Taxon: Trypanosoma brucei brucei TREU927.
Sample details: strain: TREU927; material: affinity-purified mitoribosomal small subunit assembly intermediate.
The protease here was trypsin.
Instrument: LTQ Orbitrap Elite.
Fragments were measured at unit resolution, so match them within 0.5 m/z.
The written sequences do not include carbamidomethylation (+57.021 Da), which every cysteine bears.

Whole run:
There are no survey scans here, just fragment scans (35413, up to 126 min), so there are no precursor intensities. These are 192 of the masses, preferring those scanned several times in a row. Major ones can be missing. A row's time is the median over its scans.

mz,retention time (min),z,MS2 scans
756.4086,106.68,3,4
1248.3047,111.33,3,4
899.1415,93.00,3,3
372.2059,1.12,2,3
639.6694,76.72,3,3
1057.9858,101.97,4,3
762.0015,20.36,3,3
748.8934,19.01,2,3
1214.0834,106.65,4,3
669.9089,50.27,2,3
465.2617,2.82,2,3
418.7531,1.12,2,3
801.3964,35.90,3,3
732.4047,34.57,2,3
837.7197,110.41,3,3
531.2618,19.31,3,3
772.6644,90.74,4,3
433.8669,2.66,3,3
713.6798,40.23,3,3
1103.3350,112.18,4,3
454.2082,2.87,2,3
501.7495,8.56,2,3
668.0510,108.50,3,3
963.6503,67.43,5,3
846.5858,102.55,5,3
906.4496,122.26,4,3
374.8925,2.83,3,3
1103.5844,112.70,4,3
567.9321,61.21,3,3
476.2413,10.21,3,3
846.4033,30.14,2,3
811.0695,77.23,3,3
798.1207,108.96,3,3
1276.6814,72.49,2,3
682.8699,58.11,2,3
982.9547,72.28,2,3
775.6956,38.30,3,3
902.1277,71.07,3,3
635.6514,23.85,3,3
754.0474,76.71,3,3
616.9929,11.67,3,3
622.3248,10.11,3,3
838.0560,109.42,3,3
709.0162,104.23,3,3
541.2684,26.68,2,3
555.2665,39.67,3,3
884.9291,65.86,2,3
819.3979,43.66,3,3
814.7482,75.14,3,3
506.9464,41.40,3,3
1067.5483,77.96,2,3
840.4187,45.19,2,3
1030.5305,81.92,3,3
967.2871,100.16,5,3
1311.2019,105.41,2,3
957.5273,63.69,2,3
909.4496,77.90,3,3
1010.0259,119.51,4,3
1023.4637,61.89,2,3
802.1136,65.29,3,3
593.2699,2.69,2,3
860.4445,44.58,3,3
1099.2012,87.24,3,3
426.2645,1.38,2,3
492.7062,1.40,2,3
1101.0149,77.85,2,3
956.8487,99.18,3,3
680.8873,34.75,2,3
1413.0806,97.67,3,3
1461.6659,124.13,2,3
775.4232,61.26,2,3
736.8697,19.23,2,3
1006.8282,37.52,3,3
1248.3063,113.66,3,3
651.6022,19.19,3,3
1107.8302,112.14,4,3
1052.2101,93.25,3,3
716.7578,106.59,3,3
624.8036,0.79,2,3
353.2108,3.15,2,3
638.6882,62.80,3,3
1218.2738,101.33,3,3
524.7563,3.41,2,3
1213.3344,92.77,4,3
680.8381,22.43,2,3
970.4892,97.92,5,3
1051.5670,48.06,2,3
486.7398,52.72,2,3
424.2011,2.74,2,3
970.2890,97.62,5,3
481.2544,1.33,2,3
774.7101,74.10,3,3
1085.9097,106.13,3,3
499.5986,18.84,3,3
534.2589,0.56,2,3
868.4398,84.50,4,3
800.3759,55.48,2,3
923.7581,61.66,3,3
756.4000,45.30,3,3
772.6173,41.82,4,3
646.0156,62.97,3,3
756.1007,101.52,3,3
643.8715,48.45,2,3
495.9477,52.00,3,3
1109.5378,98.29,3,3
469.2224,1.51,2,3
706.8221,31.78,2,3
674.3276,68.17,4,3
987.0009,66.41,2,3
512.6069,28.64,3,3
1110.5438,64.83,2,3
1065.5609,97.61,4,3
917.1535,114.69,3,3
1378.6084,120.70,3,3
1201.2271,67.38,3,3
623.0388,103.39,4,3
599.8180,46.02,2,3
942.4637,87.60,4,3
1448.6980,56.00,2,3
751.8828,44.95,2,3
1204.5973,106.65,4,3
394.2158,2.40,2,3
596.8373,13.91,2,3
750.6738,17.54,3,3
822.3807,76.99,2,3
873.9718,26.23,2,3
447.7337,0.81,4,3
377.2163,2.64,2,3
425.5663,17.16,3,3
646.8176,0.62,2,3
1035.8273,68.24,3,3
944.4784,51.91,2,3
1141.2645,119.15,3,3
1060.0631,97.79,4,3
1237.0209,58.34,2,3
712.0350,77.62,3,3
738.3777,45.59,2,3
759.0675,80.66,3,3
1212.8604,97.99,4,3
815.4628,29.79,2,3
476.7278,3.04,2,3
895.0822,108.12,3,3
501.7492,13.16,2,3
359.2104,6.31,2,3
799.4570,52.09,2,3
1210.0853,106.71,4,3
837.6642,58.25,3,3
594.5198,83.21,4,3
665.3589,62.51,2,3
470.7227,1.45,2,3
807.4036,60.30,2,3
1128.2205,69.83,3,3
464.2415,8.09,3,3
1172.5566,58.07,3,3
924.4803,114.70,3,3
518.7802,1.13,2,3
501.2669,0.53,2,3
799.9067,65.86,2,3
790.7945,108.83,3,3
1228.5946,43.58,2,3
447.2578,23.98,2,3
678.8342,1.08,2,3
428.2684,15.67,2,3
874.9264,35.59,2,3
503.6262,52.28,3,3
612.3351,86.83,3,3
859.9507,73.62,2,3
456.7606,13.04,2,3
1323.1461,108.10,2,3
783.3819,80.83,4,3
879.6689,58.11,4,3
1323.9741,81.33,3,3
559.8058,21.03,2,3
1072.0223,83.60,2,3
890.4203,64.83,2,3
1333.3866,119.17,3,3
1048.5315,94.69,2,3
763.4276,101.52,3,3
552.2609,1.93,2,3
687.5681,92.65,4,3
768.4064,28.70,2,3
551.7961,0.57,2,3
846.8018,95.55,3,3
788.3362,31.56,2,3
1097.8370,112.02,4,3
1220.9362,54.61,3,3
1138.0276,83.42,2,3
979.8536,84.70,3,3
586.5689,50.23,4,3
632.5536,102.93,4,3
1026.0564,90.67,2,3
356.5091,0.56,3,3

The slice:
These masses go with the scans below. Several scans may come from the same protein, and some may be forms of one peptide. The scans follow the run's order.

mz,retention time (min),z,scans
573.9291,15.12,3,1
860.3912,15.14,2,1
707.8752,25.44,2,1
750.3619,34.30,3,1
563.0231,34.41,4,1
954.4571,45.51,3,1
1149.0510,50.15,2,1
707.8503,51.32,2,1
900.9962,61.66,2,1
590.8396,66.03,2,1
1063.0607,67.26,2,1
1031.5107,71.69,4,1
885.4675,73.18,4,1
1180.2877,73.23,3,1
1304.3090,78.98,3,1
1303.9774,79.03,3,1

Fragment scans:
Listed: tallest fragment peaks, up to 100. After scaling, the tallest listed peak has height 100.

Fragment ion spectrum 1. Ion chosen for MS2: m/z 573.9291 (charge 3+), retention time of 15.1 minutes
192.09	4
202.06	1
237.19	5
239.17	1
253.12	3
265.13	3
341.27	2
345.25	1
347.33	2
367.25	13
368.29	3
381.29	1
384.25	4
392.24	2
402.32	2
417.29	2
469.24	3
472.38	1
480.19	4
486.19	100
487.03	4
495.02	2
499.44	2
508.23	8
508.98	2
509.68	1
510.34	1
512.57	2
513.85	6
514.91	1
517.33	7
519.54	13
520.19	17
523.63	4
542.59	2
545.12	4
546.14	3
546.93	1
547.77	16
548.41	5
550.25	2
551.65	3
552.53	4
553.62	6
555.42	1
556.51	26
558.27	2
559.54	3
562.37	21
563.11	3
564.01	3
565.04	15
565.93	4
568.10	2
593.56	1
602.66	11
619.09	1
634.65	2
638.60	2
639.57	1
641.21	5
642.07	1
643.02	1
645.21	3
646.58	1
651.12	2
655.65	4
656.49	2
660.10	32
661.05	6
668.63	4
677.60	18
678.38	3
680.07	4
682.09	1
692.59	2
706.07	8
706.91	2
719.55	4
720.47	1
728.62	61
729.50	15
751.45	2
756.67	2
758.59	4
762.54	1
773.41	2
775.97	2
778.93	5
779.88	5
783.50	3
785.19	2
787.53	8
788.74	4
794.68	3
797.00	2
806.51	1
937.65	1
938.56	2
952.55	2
Leading candidate: YTHDTYRPFGDGYK - high
Protein: DNA photolyase, putative (Tb11.01.4170, Q382U6)
Identified fragments: 367.25 y3, 783.50 y7, 602.66 y10++, 660.10 y11++, 728.62 y12++, 486.19 y12+++, 265.13 b2, 402.32 b3, 517.33 b4, 469.24 b7++, 677.60 b11++, 787.53 b13++, 237.19 a2, 368.29 y3 M+1

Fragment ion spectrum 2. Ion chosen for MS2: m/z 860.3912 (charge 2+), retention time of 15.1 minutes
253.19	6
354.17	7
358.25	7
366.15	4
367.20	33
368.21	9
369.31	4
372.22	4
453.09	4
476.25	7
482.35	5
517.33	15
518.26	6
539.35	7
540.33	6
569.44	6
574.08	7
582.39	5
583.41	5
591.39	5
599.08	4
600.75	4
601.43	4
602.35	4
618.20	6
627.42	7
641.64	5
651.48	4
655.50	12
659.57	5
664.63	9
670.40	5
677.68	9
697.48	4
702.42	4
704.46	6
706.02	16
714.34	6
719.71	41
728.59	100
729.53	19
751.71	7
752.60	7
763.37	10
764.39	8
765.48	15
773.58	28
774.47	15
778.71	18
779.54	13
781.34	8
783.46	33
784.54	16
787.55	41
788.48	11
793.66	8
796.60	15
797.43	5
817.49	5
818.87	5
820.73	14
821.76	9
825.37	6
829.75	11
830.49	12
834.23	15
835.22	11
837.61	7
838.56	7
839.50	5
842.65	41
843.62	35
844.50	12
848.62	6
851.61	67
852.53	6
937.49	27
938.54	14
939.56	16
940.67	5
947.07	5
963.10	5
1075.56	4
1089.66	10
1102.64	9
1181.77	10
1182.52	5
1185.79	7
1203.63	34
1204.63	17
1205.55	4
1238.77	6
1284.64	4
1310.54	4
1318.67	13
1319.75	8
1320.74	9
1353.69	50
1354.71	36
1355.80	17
Same neutral mass as scan 1, in a different charge state and at about the same time. Recurring here: that scan's b4, b13++, y3, y7, y10++ and y12++.
Leading candidate: YTHDTYRPFGDGYK - high
Protein: DNA photolyase, putative (Tb11.01.4170, Q382U6)
Identified fragments: 367.20 y3, 482.35 y4, 539.35 y5, 783.46 y7, 939.56 y8, 1102.64 y9, 1203.63 y10, 602.35 y10++, 1318.67 y11, 728.59 y12++, 517.33 b4, 781.34 b6, 937.49 b7, 1238.77 b10, 1353.69 b11, 706.02 b12++, 787.55 b13++, 765.48 y7-H2O, 763.37 b6-H2O, 851.61 p-H2O++, 368.21 y3 M+1, 518.26 b4 M+1, 784.54 y7 M+1, 938.54 b7 M+1, 940.67 y8 M+1, 1204.63 y10 M+1, 1319.75 y11 M+1, 1354.71 b11 M+1

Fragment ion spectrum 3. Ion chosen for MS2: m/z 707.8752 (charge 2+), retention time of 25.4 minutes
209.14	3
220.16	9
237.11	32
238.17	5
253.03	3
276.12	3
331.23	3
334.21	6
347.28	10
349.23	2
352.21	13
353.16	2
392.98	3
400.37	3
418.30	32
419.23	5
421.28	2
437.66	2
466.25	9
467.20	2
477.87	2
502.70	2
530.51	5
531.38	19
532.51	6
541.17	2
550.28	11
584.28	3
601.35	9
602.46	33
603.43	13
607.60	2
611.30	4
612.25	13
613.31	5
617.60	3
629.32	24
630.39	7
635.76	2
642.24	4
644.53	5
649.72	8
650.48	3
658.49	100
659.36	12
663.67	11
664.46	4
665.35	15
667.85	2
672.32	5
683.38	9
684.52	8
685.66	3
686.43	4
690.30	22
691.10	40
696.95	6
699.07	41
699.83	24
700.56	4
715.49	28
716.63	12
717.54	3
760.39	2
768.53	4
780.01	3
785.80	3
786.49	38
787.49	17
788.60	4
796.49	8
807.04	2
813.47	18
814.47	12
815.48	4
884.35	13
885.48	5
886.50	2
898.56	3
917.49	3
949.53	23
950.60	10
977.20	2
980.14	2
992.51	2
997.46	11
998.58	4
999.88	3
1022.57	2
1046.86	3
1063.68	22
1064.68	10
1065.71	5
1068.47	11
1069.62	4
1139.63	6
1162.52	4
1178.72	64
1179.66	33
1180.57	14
Leading candidate: VHDNYALALAATR - high
Protein: DNA photolyase, putative (Tb11.01.4170, Q382U6)
Identified fragments: 347.28 y3, 418.30 y4, 531.38 y5, 602.46 y6, 715.49 y7, 786.49 y8, 949.53 y9, 1063.68 y10, 1178.72 y11, 658.49 y12++, 237.11 b2, 352.21 b3, 466.25 b4, 629.32 b5, 813.47 b7, 884.35 b8, 997.46 b9, 1068.47 b10, 1139.63 b11, 400.37 y4-H2O, 768.53 y8-H2O, 220.16 b2-NH3, 334.21 b3-H2O, 611.30 b5-H2O, 612.25 b5-NH3, 683.38 b6-NH3, 796.49 b7-NH3, 209.14 a2, 601.35 a5, 672.32 a6, 699.07 p-H2O++, 353.16 b3 M+1, 419.23 y4 M+1, 467.20 b4 M+1, 603.43 y6 M+1, 613.31 b5-NH3 M+1, 630.39 b5 M+1, 716.63 y7 M+1, 787.49 y8 M+1, 814.47 b7 M+1, 885.48 b8 M+1, 950.60 y9 M+1, 998.58 b9 M+1, 1064.68 y10 M+1, 1069.62 b10 M+1, 1179.66 y11 M+1

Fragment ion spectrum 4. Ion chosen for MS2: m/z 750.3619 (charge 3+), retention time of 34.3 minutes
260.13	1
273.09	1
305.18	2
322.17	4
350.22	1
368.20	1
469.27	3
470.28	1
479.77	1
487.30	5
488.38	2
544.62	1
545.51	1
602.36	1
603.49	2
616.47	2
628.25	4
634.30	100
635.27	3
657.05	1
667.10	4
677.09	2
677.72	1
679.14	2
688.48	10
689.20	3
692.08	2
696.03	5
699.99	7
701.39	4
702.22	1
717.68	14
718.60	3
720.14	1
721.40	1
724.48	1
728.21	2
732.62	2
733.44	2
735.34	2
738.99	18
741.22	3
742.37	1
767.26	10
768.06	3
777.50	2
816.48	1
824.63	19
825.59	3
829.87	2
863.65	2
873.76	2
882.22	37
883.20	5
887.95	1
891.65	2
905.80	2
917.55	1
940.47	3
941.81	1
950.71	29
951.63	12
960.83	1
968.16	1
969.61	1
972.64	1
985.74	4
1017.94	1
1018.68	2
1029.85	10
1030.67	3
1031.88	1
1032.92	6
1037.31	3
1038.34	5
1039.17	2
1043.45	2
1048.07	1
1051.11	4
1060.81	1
Leading candidate: WYHDDVTTANIRPTAAFDR - high
Protein: DNA photolyase, putative (Tb11.01.4170, Q382U6)
Identified fragments: 777.50 y7, 667.10 y12++, 717.68 y13++, 767.26 y14++, 824.63 y15++, 882.22 y16++, 950.71 y17++, 634.30 y17+++, 688.48 y18+++, 487.30 b3, 469.27 b3-H2O, 322.17 a2

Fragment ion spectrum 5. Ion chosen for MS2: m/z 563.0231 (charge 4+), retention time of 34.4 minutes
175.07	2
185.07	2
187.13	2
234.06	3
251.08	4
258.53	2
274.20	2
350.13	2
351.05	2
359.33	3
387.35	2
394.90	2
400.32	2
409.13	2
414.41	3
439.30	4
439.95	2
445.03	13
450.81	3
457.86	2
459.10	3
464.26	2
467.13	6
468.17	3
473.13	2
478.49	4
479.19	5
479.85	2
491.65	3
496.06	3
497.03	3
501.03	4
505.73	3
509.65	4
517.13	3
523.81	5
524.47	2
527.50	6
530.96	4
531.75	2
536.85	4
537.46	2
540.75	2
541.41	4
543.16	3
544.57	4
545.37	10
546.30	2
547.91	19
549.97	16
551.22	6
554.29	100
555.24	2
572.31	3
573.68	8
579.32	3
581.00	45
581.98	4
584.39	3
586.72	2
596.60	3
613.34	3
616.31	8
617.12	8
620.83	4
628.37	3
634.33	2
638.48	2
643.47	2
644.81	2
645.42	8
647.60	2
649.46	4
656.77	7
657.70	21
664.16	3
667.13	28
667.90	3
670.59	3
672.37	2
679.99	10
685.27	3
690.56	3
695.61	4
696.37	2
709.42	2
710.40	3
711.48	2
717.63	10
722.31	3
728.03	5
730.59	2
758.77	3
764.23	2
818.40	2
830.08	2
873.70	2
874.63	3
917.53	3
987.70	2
Leading candidate: WYHDDVTTANIRPTAAFDR - high
Protein: DNA photolyase, putative (Tb11.01.4170, Q382U6)
Identified fragments: 579.32 y5, 581.00 y10++, 616.31 y11++, 667.13 y12++, 445.03 y12+++, 717.63 y13++, 549.97 y15+++, 350.13 b2, 545.37 b9++, 657.70 y12-H2O++

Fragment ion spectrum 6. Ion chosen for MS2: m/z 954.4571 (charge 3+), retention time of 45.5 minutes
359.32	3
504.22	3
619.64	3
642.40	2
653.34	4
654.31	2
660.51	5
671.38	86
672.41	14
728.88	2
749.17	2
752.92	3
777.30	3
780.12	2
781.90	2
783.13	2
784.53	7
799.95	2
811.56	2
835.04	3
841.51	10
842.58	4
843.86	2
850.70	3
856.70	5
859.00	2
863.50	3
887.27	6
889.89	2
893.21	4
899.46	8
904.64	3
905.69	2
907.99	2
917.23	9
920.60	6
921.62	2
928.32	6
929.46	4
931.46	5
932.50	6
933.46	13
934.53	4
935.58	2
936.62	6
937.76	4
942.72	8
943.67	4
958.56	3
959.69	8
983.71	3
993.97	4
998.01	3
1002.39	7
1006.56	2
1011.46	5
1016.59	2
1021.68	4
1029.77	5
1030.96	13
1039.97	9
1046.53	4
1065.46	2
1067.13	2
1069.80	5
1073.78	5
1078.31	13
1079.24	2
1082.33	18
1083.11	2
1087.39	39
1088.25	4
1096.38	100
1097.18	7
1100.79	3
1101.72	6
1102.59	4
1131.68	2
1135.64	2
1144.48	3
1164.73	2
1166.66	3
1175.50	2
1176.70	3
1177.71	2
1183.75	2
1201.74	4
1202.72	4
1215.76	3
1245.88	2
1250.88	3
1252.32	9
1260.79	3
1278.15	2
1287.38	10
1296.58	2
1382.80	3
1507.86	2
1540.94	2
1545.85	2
Leading candidate: CDHLFSVVGCPTTVSTATSGIPNTPSR - fairly high
Protein: DNA photolyase, putative (Tb11.01.4170, Q382U6)
Identified fragments: 359.32 y3, 671.38 y6, 784.53 y7, 841.51 y8, 1175.50 b10, 917.23 b17++, 1096.38 b21++, 1252.32 b24++, 653.34 y6-H2O, 1087.39 b21-H2O++, 1030.96 b20-H2O++ or b20-NH3++, 672.41 y6 M+1, 842.58 y8 M+1

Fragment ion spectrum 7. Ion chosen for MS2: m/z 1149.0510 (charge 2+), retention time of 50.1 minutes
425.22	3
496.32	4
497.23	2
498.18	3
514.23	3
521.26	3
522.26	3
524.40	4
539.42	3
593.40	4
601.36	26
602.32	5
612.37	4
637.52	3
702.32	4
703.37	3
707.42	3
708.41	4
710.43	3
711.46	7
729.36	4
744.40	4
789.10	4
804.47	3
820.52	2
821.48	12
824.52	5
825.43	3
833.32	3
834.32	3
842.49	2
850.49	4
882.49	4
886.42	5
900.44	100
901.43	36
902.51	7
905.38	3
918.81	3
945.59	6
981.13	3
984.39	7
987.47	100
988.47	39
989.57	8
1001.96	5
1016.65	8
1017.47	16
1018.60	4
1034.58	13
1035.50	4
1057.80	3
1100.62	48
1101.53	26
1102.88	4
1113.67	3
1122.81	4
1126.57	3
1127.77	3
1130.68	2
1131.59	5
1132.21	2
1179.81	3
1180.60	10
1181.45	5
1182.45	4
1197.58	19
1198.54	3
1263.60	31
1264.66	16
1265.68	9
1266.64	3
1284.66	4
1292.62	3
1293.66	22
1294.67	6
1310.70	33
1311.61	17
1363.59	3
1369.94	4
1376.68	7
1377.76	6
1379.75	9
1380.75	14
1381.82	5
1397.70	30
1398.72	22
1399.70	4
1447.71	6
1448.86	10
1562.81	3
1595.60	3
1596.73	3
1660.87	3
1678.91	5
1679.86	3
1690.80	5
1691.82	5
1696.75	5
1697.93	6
Leading candidate: NYLSEQDALYLSPTTPEEAR - high
Protein: DNA photolyase, putative (Tb11.01.4170, Q382U6)
Identified fragments: 601.36 y5, 702.32 y6, 900.44 y8, 987.47 y9, 1100.62 y10, 1263.60 y11, 1376.68 y12, 1447.71 y13, 1562.81 y14, 1690.80 y15, 850.49 b7, 1034.58 b9, 1197.58 b10, 1310.70 b11, 1397.70 b12, 1696.75 b15, 882.49 y8-H2O, 833.32 b7-NH3, 1017.47 b9-NH3, 1180.60 b10-NH3, 1292.62 b11-H2O, 1293.66 b11-NH3, 1379.75 b12-H2O, 1380.75 b12-NH3, 1678.91 b15-H2O, 707.42 a6, 602.32 y5 M+1, 901.43 y8 M+1, 988.47 y9 M+1, 1018.60 b9-NH3 M+1, 1035.50 b9 M+1, 1101.53 y10 M+1, 1181.45 b10-NH3 M+1, 1198.54 b10 M+1, 1264.66 y11 M+1, 1294.67 b11-NH3 M+1, 1311.61 b11 M+1, 1377.76 y12 M+1, 1381.82 b12-NH3 M+1, 1398.72 b12 M+1, 1691.82 y15 M+1, 1697.93 b15 M+1

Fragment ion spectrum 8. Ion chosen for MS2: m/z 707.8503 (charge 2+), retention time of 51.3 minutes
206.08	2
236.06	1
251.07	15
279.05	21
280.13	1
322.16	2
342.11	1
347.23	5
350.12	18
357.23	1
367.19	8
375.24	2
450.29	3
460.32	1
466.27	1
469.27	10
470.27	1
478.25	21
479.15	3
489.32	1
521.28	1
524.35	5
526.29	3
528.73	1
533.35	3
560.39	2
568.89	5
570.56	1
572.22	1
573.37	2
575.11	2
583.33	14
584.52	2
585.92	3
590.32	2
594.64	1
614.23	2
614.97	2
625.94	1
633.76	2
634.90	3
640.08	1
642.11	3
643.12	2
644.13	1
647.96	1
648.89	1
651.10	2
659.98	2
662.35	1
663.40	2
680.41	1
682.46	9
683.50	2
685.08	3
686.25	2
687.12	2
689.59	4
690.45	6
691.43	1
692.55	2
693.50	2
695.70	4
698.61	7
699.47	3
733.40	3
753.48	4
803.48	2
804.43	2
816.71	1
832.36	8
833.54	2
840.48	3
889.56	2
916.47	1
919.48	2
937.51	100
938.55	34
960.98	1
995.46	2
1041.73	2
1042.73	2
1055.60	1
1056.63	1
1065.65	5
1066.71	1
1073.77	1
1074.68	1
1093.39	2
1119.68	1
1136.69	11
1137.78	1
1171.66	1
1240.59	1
Leading candidate: MFAQPSAVGGFFR - high
Protein: DNA photolyase, putative (Tb11.01.4170, Q382U6)
Identified fragments: 469.27 y3, 526.29 y4, 583.33 y5, 682.46 y6, 753.48 y7, 840.48 y8, 937.51 y9, 1065.65 y10, 533.35 y10++, 1136.69 y11, 568.89 y11++, 279.05 b2, 350.12 b3, 478.25 b4, 733.40 b7, 832.36 b8, 524.35 y10-H2O++, 251.07 a2, 450.29 a4, 470.27 y3 M+1, 479.15 b4 M+1, 584.52 y5 M+1, 683.50 y6 M+1, 833.54 b8 M+1, 938.55 y9 M+1, 1066.71 y10 M+1, 1137.78 y11 M+1

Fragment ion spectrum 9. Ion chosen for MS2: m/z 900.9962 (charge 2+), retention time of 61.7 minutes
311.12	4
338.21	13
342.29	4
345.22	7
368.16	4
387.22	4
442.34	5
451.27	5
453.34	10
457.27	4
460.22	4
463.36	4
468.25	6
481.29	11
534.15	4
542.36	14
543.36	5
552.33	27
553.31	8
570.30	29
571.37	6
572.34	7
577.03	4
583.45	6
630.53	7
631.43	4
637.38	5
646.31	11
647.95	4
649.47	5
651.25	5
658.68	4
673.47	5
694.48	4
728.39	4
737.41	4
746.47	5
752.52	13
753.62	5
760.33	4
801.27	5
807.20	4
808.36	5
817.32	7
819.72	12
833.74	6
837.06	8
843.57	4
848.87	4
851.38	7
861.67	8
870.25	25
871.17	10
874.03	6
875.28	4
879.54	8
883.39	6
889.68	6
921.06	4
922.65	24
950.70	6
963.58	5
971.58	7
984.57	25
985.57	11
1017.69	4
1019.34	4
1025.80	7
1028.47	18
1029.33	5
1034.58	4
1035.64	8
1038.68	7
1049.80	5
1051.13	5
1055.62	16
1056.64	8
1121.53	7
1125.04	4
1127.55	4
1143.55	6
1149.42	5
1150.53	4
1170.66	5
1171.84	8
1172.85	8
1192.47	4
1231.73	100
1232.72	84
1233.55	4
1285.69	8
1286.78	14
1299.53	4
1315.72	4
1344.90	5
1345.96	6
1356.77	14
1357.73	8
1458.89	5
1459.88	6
Leading candidate: AEAAGGLPVIAVTVVDYR - high
Protein: DNA photolyase, putative (Tb11.01.4170, Q382U6)
Identified fragments: 338.21 y2, 453.34 y3, 752.52 y6, 922.65 y8, 1035.64 y9, 1231.73 y11, 1344.90 y12, 1458.89 y14, 457.27 b6, 570.30 b7, 879.54 b10, 950.70 b11, 1017.69 y9-H2O, 649.47 b8-H2O, 861.67 b10-H2O, 542.36 a7, 552.33 y4 or b7-H2O, 571.37 b7 M+1, 753.62 y6 M+1, 1232.72 y11 M+1, 1459.88 y14 M+1

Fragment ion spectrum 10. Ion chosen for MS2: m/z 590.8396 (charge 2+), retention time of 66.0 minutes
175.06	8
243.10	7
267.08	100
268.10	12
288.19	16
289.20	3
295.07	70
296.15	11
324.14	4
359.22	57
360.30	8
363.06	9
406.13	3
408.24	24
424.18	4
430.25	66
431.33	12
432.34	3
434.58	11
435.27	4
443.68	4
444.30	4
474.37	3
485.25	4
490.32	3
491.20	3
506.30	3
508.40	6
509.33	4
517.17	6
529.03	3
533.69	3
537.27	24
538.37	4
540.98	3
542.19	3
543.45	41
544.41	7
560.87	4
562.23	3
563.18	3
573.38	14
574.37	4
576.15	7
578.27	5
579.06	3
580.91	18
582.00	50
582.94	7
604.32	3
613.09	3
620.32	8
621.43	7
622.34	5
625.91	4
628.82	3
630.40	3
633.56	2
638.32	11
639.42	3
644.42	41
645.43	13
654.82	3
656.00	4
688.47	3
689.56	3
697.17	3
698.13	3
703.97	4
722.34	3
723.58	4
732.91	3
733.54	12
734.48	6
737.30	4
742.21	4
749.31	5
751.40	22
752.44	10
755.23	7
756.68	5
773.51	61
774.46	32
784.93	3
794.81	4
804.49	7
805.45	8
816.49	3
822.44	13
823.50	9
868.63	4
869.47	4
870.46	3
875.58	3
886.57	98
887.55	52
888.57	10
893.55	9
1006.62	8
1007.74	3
Leading candidate: FFLETLAALR - high
Protein: DNA photolyase, putative (Tb11.01.4170, Q382U6)
Identified fragments: 175.06 y1, 288.19 y2, 359.22 y3, 430.25 y4, 543.45 y5, 644.42 y6, 773.51 y7, 886.57 y8, 295.07 b2, 408.24 b3, 537.27 b4, 638.32 b5, 751.40 b6, 822.44 b7, 893.55 b8, 1006.62 b9, 620.32 b5-H2O, 804.49 b7-H2O, 267.08 a2, 582.00 p-H2O++, 360.30 y3 M+1, 431.33 y4 M+1, 538.37 b4 M+1, 544.41 y5 M+1, 639.42 b5 M+1, 645.43 y6 M+1, 752.44 b6 M+1, 774.46 y7 M+1, 887.55 y8 M+1, 1007.74 b9 M+1

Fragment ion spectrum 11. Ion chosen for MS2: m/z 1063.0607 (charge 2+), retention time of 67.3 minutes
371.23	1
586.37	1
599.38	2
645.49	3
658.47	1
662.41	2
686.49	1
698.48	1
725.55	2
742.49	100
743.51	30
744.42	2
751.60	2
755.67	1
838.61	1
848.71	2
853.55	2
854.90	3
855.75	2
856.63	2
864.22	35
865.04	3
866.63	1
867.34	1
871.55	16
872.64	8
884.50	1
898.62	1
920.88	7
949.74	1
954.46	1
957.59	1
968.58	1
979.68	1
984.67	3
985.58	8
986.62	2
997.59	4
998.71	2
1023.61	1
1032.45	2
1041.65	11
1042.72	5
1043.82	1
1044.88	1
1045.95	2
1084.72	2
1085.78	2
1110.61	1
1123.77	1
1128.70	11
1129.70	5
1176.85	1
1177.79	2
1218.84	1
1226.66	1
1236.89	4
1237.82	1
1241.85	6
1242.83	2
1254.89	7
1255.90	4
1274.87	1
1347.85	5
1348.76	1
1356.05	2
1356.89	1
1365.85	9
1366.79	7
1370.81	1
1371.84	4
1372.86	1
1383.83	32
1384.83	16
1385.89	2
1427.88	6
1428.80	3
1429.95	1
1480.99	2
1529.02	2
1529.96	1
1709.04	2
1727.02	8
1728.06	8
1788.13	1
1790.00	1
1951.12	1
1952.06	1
Leading candidate: GDLLPTTGELSGLEPPPLYR - high
Protein: DNA photolyase, putative (Tb11.01.4170, Q382U6)
Identified fragments: 645.49 y5, 742.49 y6, 871.55 y7, 984.67 y8, 1041.65 y9, 1128.70 y10, 1241.85 y11, 1427.88 y13, 1727.02 y16, 864.22 y16++, 920.88 y17++, 997.59 b10, 1084.72 b11, 1254.89 b13, 1383.83 b14, 1480.99 b15, 1951.12 b19, 1236.89 b13-H2O, 1365.85 b14-H2O, 743.51 y6 M+1, 872.64 y7 M+1, 998.71 b10 M+1, 1042.72 y9 M+1, 1085.78 b11 M+1, 1129.70 y10 M+1, 1237.82 b13-H2O M+1, 1242.83 y11 M+1, 1255.90 b13 M+1, 1384.83 b14 M+1, 1428.80 y13 M+1, 1728.06 y16 M+1, 1952.06 b19 M+1

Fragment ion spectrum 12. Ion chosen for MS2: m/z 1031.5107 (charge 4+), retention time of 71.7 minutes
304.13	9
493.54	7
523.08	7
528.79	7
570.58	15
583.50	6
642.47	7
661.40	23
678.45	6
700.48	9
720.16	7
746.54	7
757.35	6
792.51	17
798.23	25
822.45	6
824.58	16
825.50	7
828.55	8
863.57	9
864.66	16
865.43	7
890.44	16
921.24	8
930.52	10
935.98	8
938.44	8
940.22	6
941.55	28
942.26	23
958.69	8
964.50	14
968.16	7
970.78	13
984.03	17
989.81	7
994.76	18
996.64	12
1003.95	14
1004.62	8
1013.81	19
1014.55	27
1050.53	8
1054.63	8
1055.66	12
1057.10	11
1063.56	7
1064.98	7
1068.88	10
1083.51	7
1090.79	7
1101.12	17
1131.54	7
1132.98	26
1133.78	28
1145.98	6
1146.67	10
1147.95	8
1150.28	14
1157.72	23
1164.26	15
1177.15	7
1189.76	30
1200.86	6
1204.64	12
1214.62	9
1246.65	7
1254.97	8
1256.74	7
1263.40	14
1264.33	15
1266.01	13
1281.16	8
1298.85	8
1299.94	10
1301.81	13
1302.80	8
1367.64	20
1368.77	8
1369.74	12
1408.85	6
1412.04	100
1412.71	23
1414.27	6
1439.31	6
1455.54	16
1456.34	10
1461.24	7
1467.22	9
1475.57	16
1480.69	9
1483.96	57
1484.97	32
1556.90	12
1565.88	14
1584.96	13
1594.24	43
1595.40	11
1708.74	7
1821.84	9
Leading candidate: GRAPTLVELGYGSPEAFIEEEVIATQSSHPPGEDAAIER - fairly high
Protein: DNA photolyase, putative (Tb11.01.4170, Q382U6)
Identified fragments: 304.13 y2, 1054.63 y10, 798.23 y15++, 1003.95 y19++, 1068.88 y20++, 1132.98 y21++, 1189.76 y22++, 1263.40 y23++, 1298.85 y24++, 1412.04 y26++, 1455.54 y27++, 970.78 y27+++, 1483.96 y28++, 989.81 y28+++, 1594.24 y30++, 824.58 b8, 1157.72 b11, 1301.81 b13, 1467.22 b28++, 1584.96 y30-H2O++, 678.45 b7-NH3, 1164.26 b22-H2O++, 1414.27 b27-H2O++, 994.76 b10 or b19++, 1214.62 b12 or y34+++, 825.50 b8 M+1, 1302.80 b13 M+1

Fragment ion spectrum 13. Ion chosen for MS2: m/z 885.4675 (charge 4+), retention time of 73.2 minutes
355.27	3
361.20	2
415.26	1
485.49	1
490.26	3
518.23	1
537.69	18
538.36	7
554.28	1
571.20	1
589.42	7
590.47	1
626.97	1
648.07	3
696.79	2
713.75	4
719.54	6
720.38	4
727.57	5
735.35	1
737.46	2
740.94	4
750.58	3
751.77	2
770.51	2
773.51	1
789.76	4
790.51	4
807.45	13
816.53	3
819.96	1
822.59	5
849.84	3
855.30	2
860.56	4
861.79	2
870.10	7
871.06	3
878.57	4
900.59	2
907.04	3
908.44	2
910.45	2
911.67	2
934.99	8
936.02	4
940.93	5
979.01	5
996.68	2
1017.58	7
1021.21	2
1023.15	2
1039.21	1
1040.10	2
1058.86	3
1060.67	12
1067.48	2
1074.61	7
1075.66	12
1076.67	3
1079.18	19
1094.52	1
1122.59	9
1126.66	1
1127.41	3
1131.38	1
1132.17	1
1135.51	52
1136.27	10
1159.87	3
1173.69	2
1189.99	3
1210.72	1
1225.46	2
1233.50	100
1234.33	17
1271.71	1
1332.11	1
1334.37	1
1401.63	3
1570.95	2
Leading candidate: LTAAPVAHSVWQTTLVHIDDLPVPVASMVEGER - fairly high
Protein: DNA photolyase, putative (Tb11.01.4170, Q382U6)
Identified fragments: 490.26 y4, 589.42 y5, 807.45 y7, 878.57 y8, 1074.61 y10, 537.69 y10++, 907.04 b17++, 1135.51 b21++, 1233.50 b23++, 1060.67 b30+++, 1122.59 b32+++, 790.51 y7-NH3, 860.56 y8-H2O, 590.47 y5 M+1

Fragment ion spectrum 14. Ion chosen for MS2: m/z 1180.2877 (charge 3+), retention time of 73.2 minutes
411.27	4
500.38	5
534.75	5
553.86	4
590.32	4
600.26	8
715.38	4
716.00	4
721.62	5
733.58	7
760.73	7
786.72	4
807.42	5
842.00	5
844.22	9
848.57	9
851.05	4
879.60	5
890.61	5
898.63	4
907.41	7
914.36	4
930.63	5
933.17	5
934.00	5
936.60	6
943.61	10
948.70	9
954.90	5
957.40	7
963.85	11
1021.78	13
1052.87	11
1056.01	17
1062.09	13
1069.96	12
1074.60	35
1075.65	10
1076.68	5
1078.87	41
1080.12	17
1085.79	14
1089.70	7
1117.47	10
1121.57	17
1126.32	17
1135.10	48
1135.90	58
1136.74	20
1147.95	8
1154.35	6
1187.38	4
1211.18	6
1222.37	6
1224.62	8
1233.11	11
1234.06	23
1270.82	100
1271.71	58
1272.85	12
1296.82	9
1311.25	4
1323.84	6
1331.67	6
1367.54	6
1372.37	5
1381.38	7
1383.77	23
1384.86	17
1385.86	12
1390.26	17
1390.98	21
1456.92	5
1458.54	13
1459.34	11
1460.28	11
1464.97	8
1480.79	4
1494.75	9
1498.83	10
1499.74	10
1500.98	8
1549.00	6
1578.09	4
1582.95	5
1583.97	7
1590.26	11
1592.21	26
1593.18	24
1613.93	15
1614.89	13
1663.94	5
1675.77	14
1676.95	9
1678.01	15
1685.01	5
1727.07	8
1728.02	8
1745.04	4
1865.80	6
The same neutral mass as scan 13, in a different charge state and at about the same time. The peaks in common include that scan's b21++, b23++ and y10.
Leading candidate: LTAAPVAHSVWQTTLVHIDDLPVPVASMVEGER - fairly high
Protein: DNA photolyase, putative (Tb11.01.4170, Q382U6)
Identified fragments: 1074.60 y10, 1270.82 y12, 1383.77 y13, 1498.83 y14, 1613.93 y15, 1727.07 y16, 1296.82 y23++, 1458.54 y26++, 1592.21 y29++, 848.57 b9, 963.85 b18++, 1078.87 b20++, 1135.10 b21++, 1233.11 b23++, 1590.26 b30++, 1480.79 y14-H2O, 1080.12 y20-H2O++, 1126.32 b21-H2O++, 1069.96 b20-H2O++ or b20-NH3++, 1075.65 y10 M+1, 1271.71 y12 M+1, 1384.86 y13 M+1, 1499.74 y14 M+1, 1614.89 y15 M+1, 1728.02 y16 M+1

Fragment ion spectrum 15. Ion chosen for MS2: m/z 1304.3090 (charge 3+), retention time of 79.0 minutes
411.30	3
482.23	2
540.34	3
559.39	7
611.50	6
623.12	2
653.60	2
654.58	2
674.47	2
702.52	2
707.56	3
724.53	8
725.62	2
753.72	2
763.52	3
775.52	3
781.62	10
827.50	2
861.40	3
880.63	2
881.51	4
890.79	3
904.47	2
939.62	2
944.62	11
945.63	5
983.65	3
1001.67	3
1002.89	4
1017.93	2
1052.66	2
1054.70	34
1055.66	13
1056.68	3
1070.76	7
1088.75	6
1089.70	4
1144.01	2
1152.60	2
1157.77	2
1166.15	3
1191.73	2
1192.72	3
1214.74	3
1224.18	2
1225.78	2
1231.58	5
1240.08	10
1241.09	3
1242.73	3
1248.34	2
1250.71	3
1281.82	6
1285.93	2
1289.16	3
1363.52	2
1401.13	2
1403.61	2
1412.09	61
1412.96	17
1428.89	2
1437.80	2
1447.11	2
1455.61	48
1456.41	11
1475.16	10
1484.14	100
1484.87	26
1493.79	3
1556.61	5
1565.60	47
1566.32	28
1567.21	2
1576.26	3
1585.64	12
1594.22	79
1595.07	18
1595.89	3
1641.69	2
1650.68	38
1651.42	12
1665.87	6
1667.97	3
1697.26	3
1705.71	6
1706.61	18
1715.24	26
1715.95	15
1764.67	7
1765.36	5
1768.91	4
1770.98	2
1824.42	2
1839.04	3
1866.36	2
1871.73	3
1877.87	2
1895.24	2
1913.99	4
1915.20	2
Compared with scan 12, the neutral mass is about 212.11 Da lighter. Shared peaks include scan 12's y10, y26++, y27++, y28++ and y30++.
Leading candidate: APTLVELGYGSPEAFIEEEVIATQ(+0.98)SSHPPGEDAAIER - low; or APTLVELGYGSPEAFIEEEVIATQSSHPPGEDAAIER as its M+1 isotope - very low
A deamidated peptide is hard to tell from a heavier isotope of the unmodified one.
Protein: DNA photolyase, putative (Tb11.01.4170, Q382U6)
Identified fragments, assuming the first: 559.39 y5, 674.47 y6, 1054.70 y10, 1191.73 y11, 1412.09 y26++, 1455.61 y27++, 1484.14 y28++, 1565.60 y29++, 1594.22 y30++, 1650.68 y31++, 1715.24 y32++, 611.50 b6, 724.53 b7, 781.62 b8, 944.62 b9, 1001.67 b10, 1088.75 b11, 939.62 y9-H2O, 1475.16 y28-H2O++, 1585.64 y30-H2O++, 1706.61 y32-H2O++, 763.52 b8-H2O, 983.65 b10-H2O, 1070.76 b11-H2O, 725.62 b7 M+1, 945.63 b9 M+1, 1055.66 y10 M+1, 1089.70 b11 M+1

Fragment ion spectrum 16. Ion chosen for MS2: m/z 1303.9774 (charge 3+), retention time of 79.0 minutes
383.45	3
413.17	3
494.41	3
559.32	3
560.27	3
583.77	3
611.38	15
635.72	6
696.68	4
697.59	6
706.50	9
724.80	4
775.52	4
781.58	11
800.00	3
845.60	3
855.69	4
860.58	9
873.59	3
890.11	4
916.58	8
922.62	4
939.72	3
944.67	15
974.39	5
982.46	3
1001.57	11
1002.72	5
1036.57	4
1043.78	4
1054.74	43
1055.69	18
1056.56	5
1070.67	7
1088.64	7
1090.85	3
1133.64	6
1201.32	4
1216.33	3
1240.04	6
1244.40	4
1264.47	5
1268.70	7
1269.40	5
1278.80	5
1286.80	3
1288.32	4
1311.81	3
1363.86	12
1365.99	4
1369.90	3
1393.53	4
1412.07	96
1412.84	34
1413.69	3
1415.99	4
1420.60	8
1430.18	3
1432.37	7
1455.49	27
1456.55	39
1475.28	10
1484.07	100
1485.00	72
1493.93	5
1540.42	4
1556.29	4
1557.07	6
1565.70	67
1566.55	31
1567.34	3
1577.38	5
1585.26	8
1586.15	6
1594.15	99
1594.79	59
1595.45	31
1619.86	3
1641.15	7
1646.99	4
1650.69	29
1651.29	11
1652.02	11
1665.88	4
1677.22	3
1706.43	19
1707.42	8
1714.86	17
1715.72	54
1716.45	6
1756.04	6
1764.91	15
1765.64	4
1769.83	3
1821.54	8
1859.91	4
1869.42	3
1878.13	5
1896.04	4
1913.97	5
Against scan 12, the neutral mass is about 213.10 Da lighter. Recurring here: scan 12's y10, y26++, y27++, y28++ and y30++. Moved by the same mass: scan 12's b8 to 611.38 (b6 here), b11 to 944.67 (b9 here), b13 to 1088.64 (b11 here).
Leading candidate: APTLVELGYGSPEAFIEEEVIATQSSHPPGEDAAIER - high
Protein: DNA photolyase, putative (Tb11.01.4170, Q382U6)
Identified fragments: 559.32 y5, 860.58 y8, 1054.74 y10, 1278.80 y12, 1594.79 y15, 1665.88 y16, 890.11 y17++, 1878.13 y18, 1412.07 y26++, 1455.49 y27++, 1484.07 y28++, 1565.70 y29++, 1594.15 y30++, 1650.69 y31++, 1714.86 y32++, 383.45 b4, 611.38 b6, 781.58 b8, 944.67 b9, 1001.57 b10, 1088.64 b11, 1036.57 y10-H2O, 706.50 b7-H2O, 1070.67 b11-H2O, 916.58 a9, 1002.72 b10 M+1, 1055.69 y10 M+1

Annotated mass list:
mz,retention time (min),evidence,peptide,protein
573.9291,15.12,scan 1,YTHDTYRPFGDGYK,"DNA photolyase, putative (Q382U6)"
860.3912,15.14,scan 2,YTHDTYRPFGDGYK,"DNA photolyase, putative (Q382U6)"
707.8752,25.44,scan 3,VHDNYALALAATR,"DNA photolyase, putative (Q382U6)"
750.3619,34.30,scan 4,WYHDDVTTANIRPTAAFDR,"DNA photolyase, putative (Q382U6)"
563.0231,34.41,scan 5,WYHDDVTTANIRPTAAFDR,"DNA photolyase, putative (Q382U6)"
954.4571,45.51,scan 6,CDHLFSVVGCPTTVSTATSGIPNTPSR,"DNA photolyase, putative (Q382U6)"
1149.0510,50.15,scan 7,NYLSEQDALYLSPTTPEEAR,"DNA photolyase, putative (Q382U6)"
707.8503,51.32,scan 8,MFAQPSAVGGFFR,"DNA photolyase, putative (Q382U6)"
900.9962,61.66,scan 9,AEAAGGLPVIAVTVVDYR,"DNA photolyase, putative (Q382U6)"
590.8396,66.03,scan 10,FFLETLAALR,"DNA photolyase, putative (Q382U6)"
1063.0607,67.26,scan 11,GDLLPTTGELSGLEPPPLYR,"DNA photolyase, putative (Q382U6)"
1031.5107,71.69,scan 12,GRAPTLVELGYGSPEAFIEEEVIATQSSHPPGEDAAIER,"DNA photolyase, putative (Q382U6)"
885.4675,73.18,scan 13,LTAAPVAHSVWQTTLVHIDDLPVPVASMVEGER,"DNA photolyase, putative (Q382U6)"
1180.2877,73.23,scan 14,LTAAPVAHSVWQTTLVHIDDLPVPVASMVEGER,"DNA photolyase, putative (Q382U6)"
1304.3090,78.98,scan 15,APTLVELGYGSPEAFIEEEVIATQ(+0.98)SSHPPGEDAAIER (uncertain),"DNA photolyase, putative (Q382U6)"
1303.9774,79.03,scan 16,APTLVELGYGSPEAFIEEEVIATQSSHPPGEDAAIER,"DNA photolyase, putative (Q382U6)"

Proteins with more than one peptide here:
- Scans 1, 2, 3, 4, 5, 6, 7, 8, 9, 10, 11, 12, 13, 14, 15 and 16: 12 peptides of DNA photolyase, putative (Tb11.01.4170, Q382U6). These scans cover residues 37-50, 148-194, 218-261, 269-278, 376-427 and 439-497 of its 848 residues.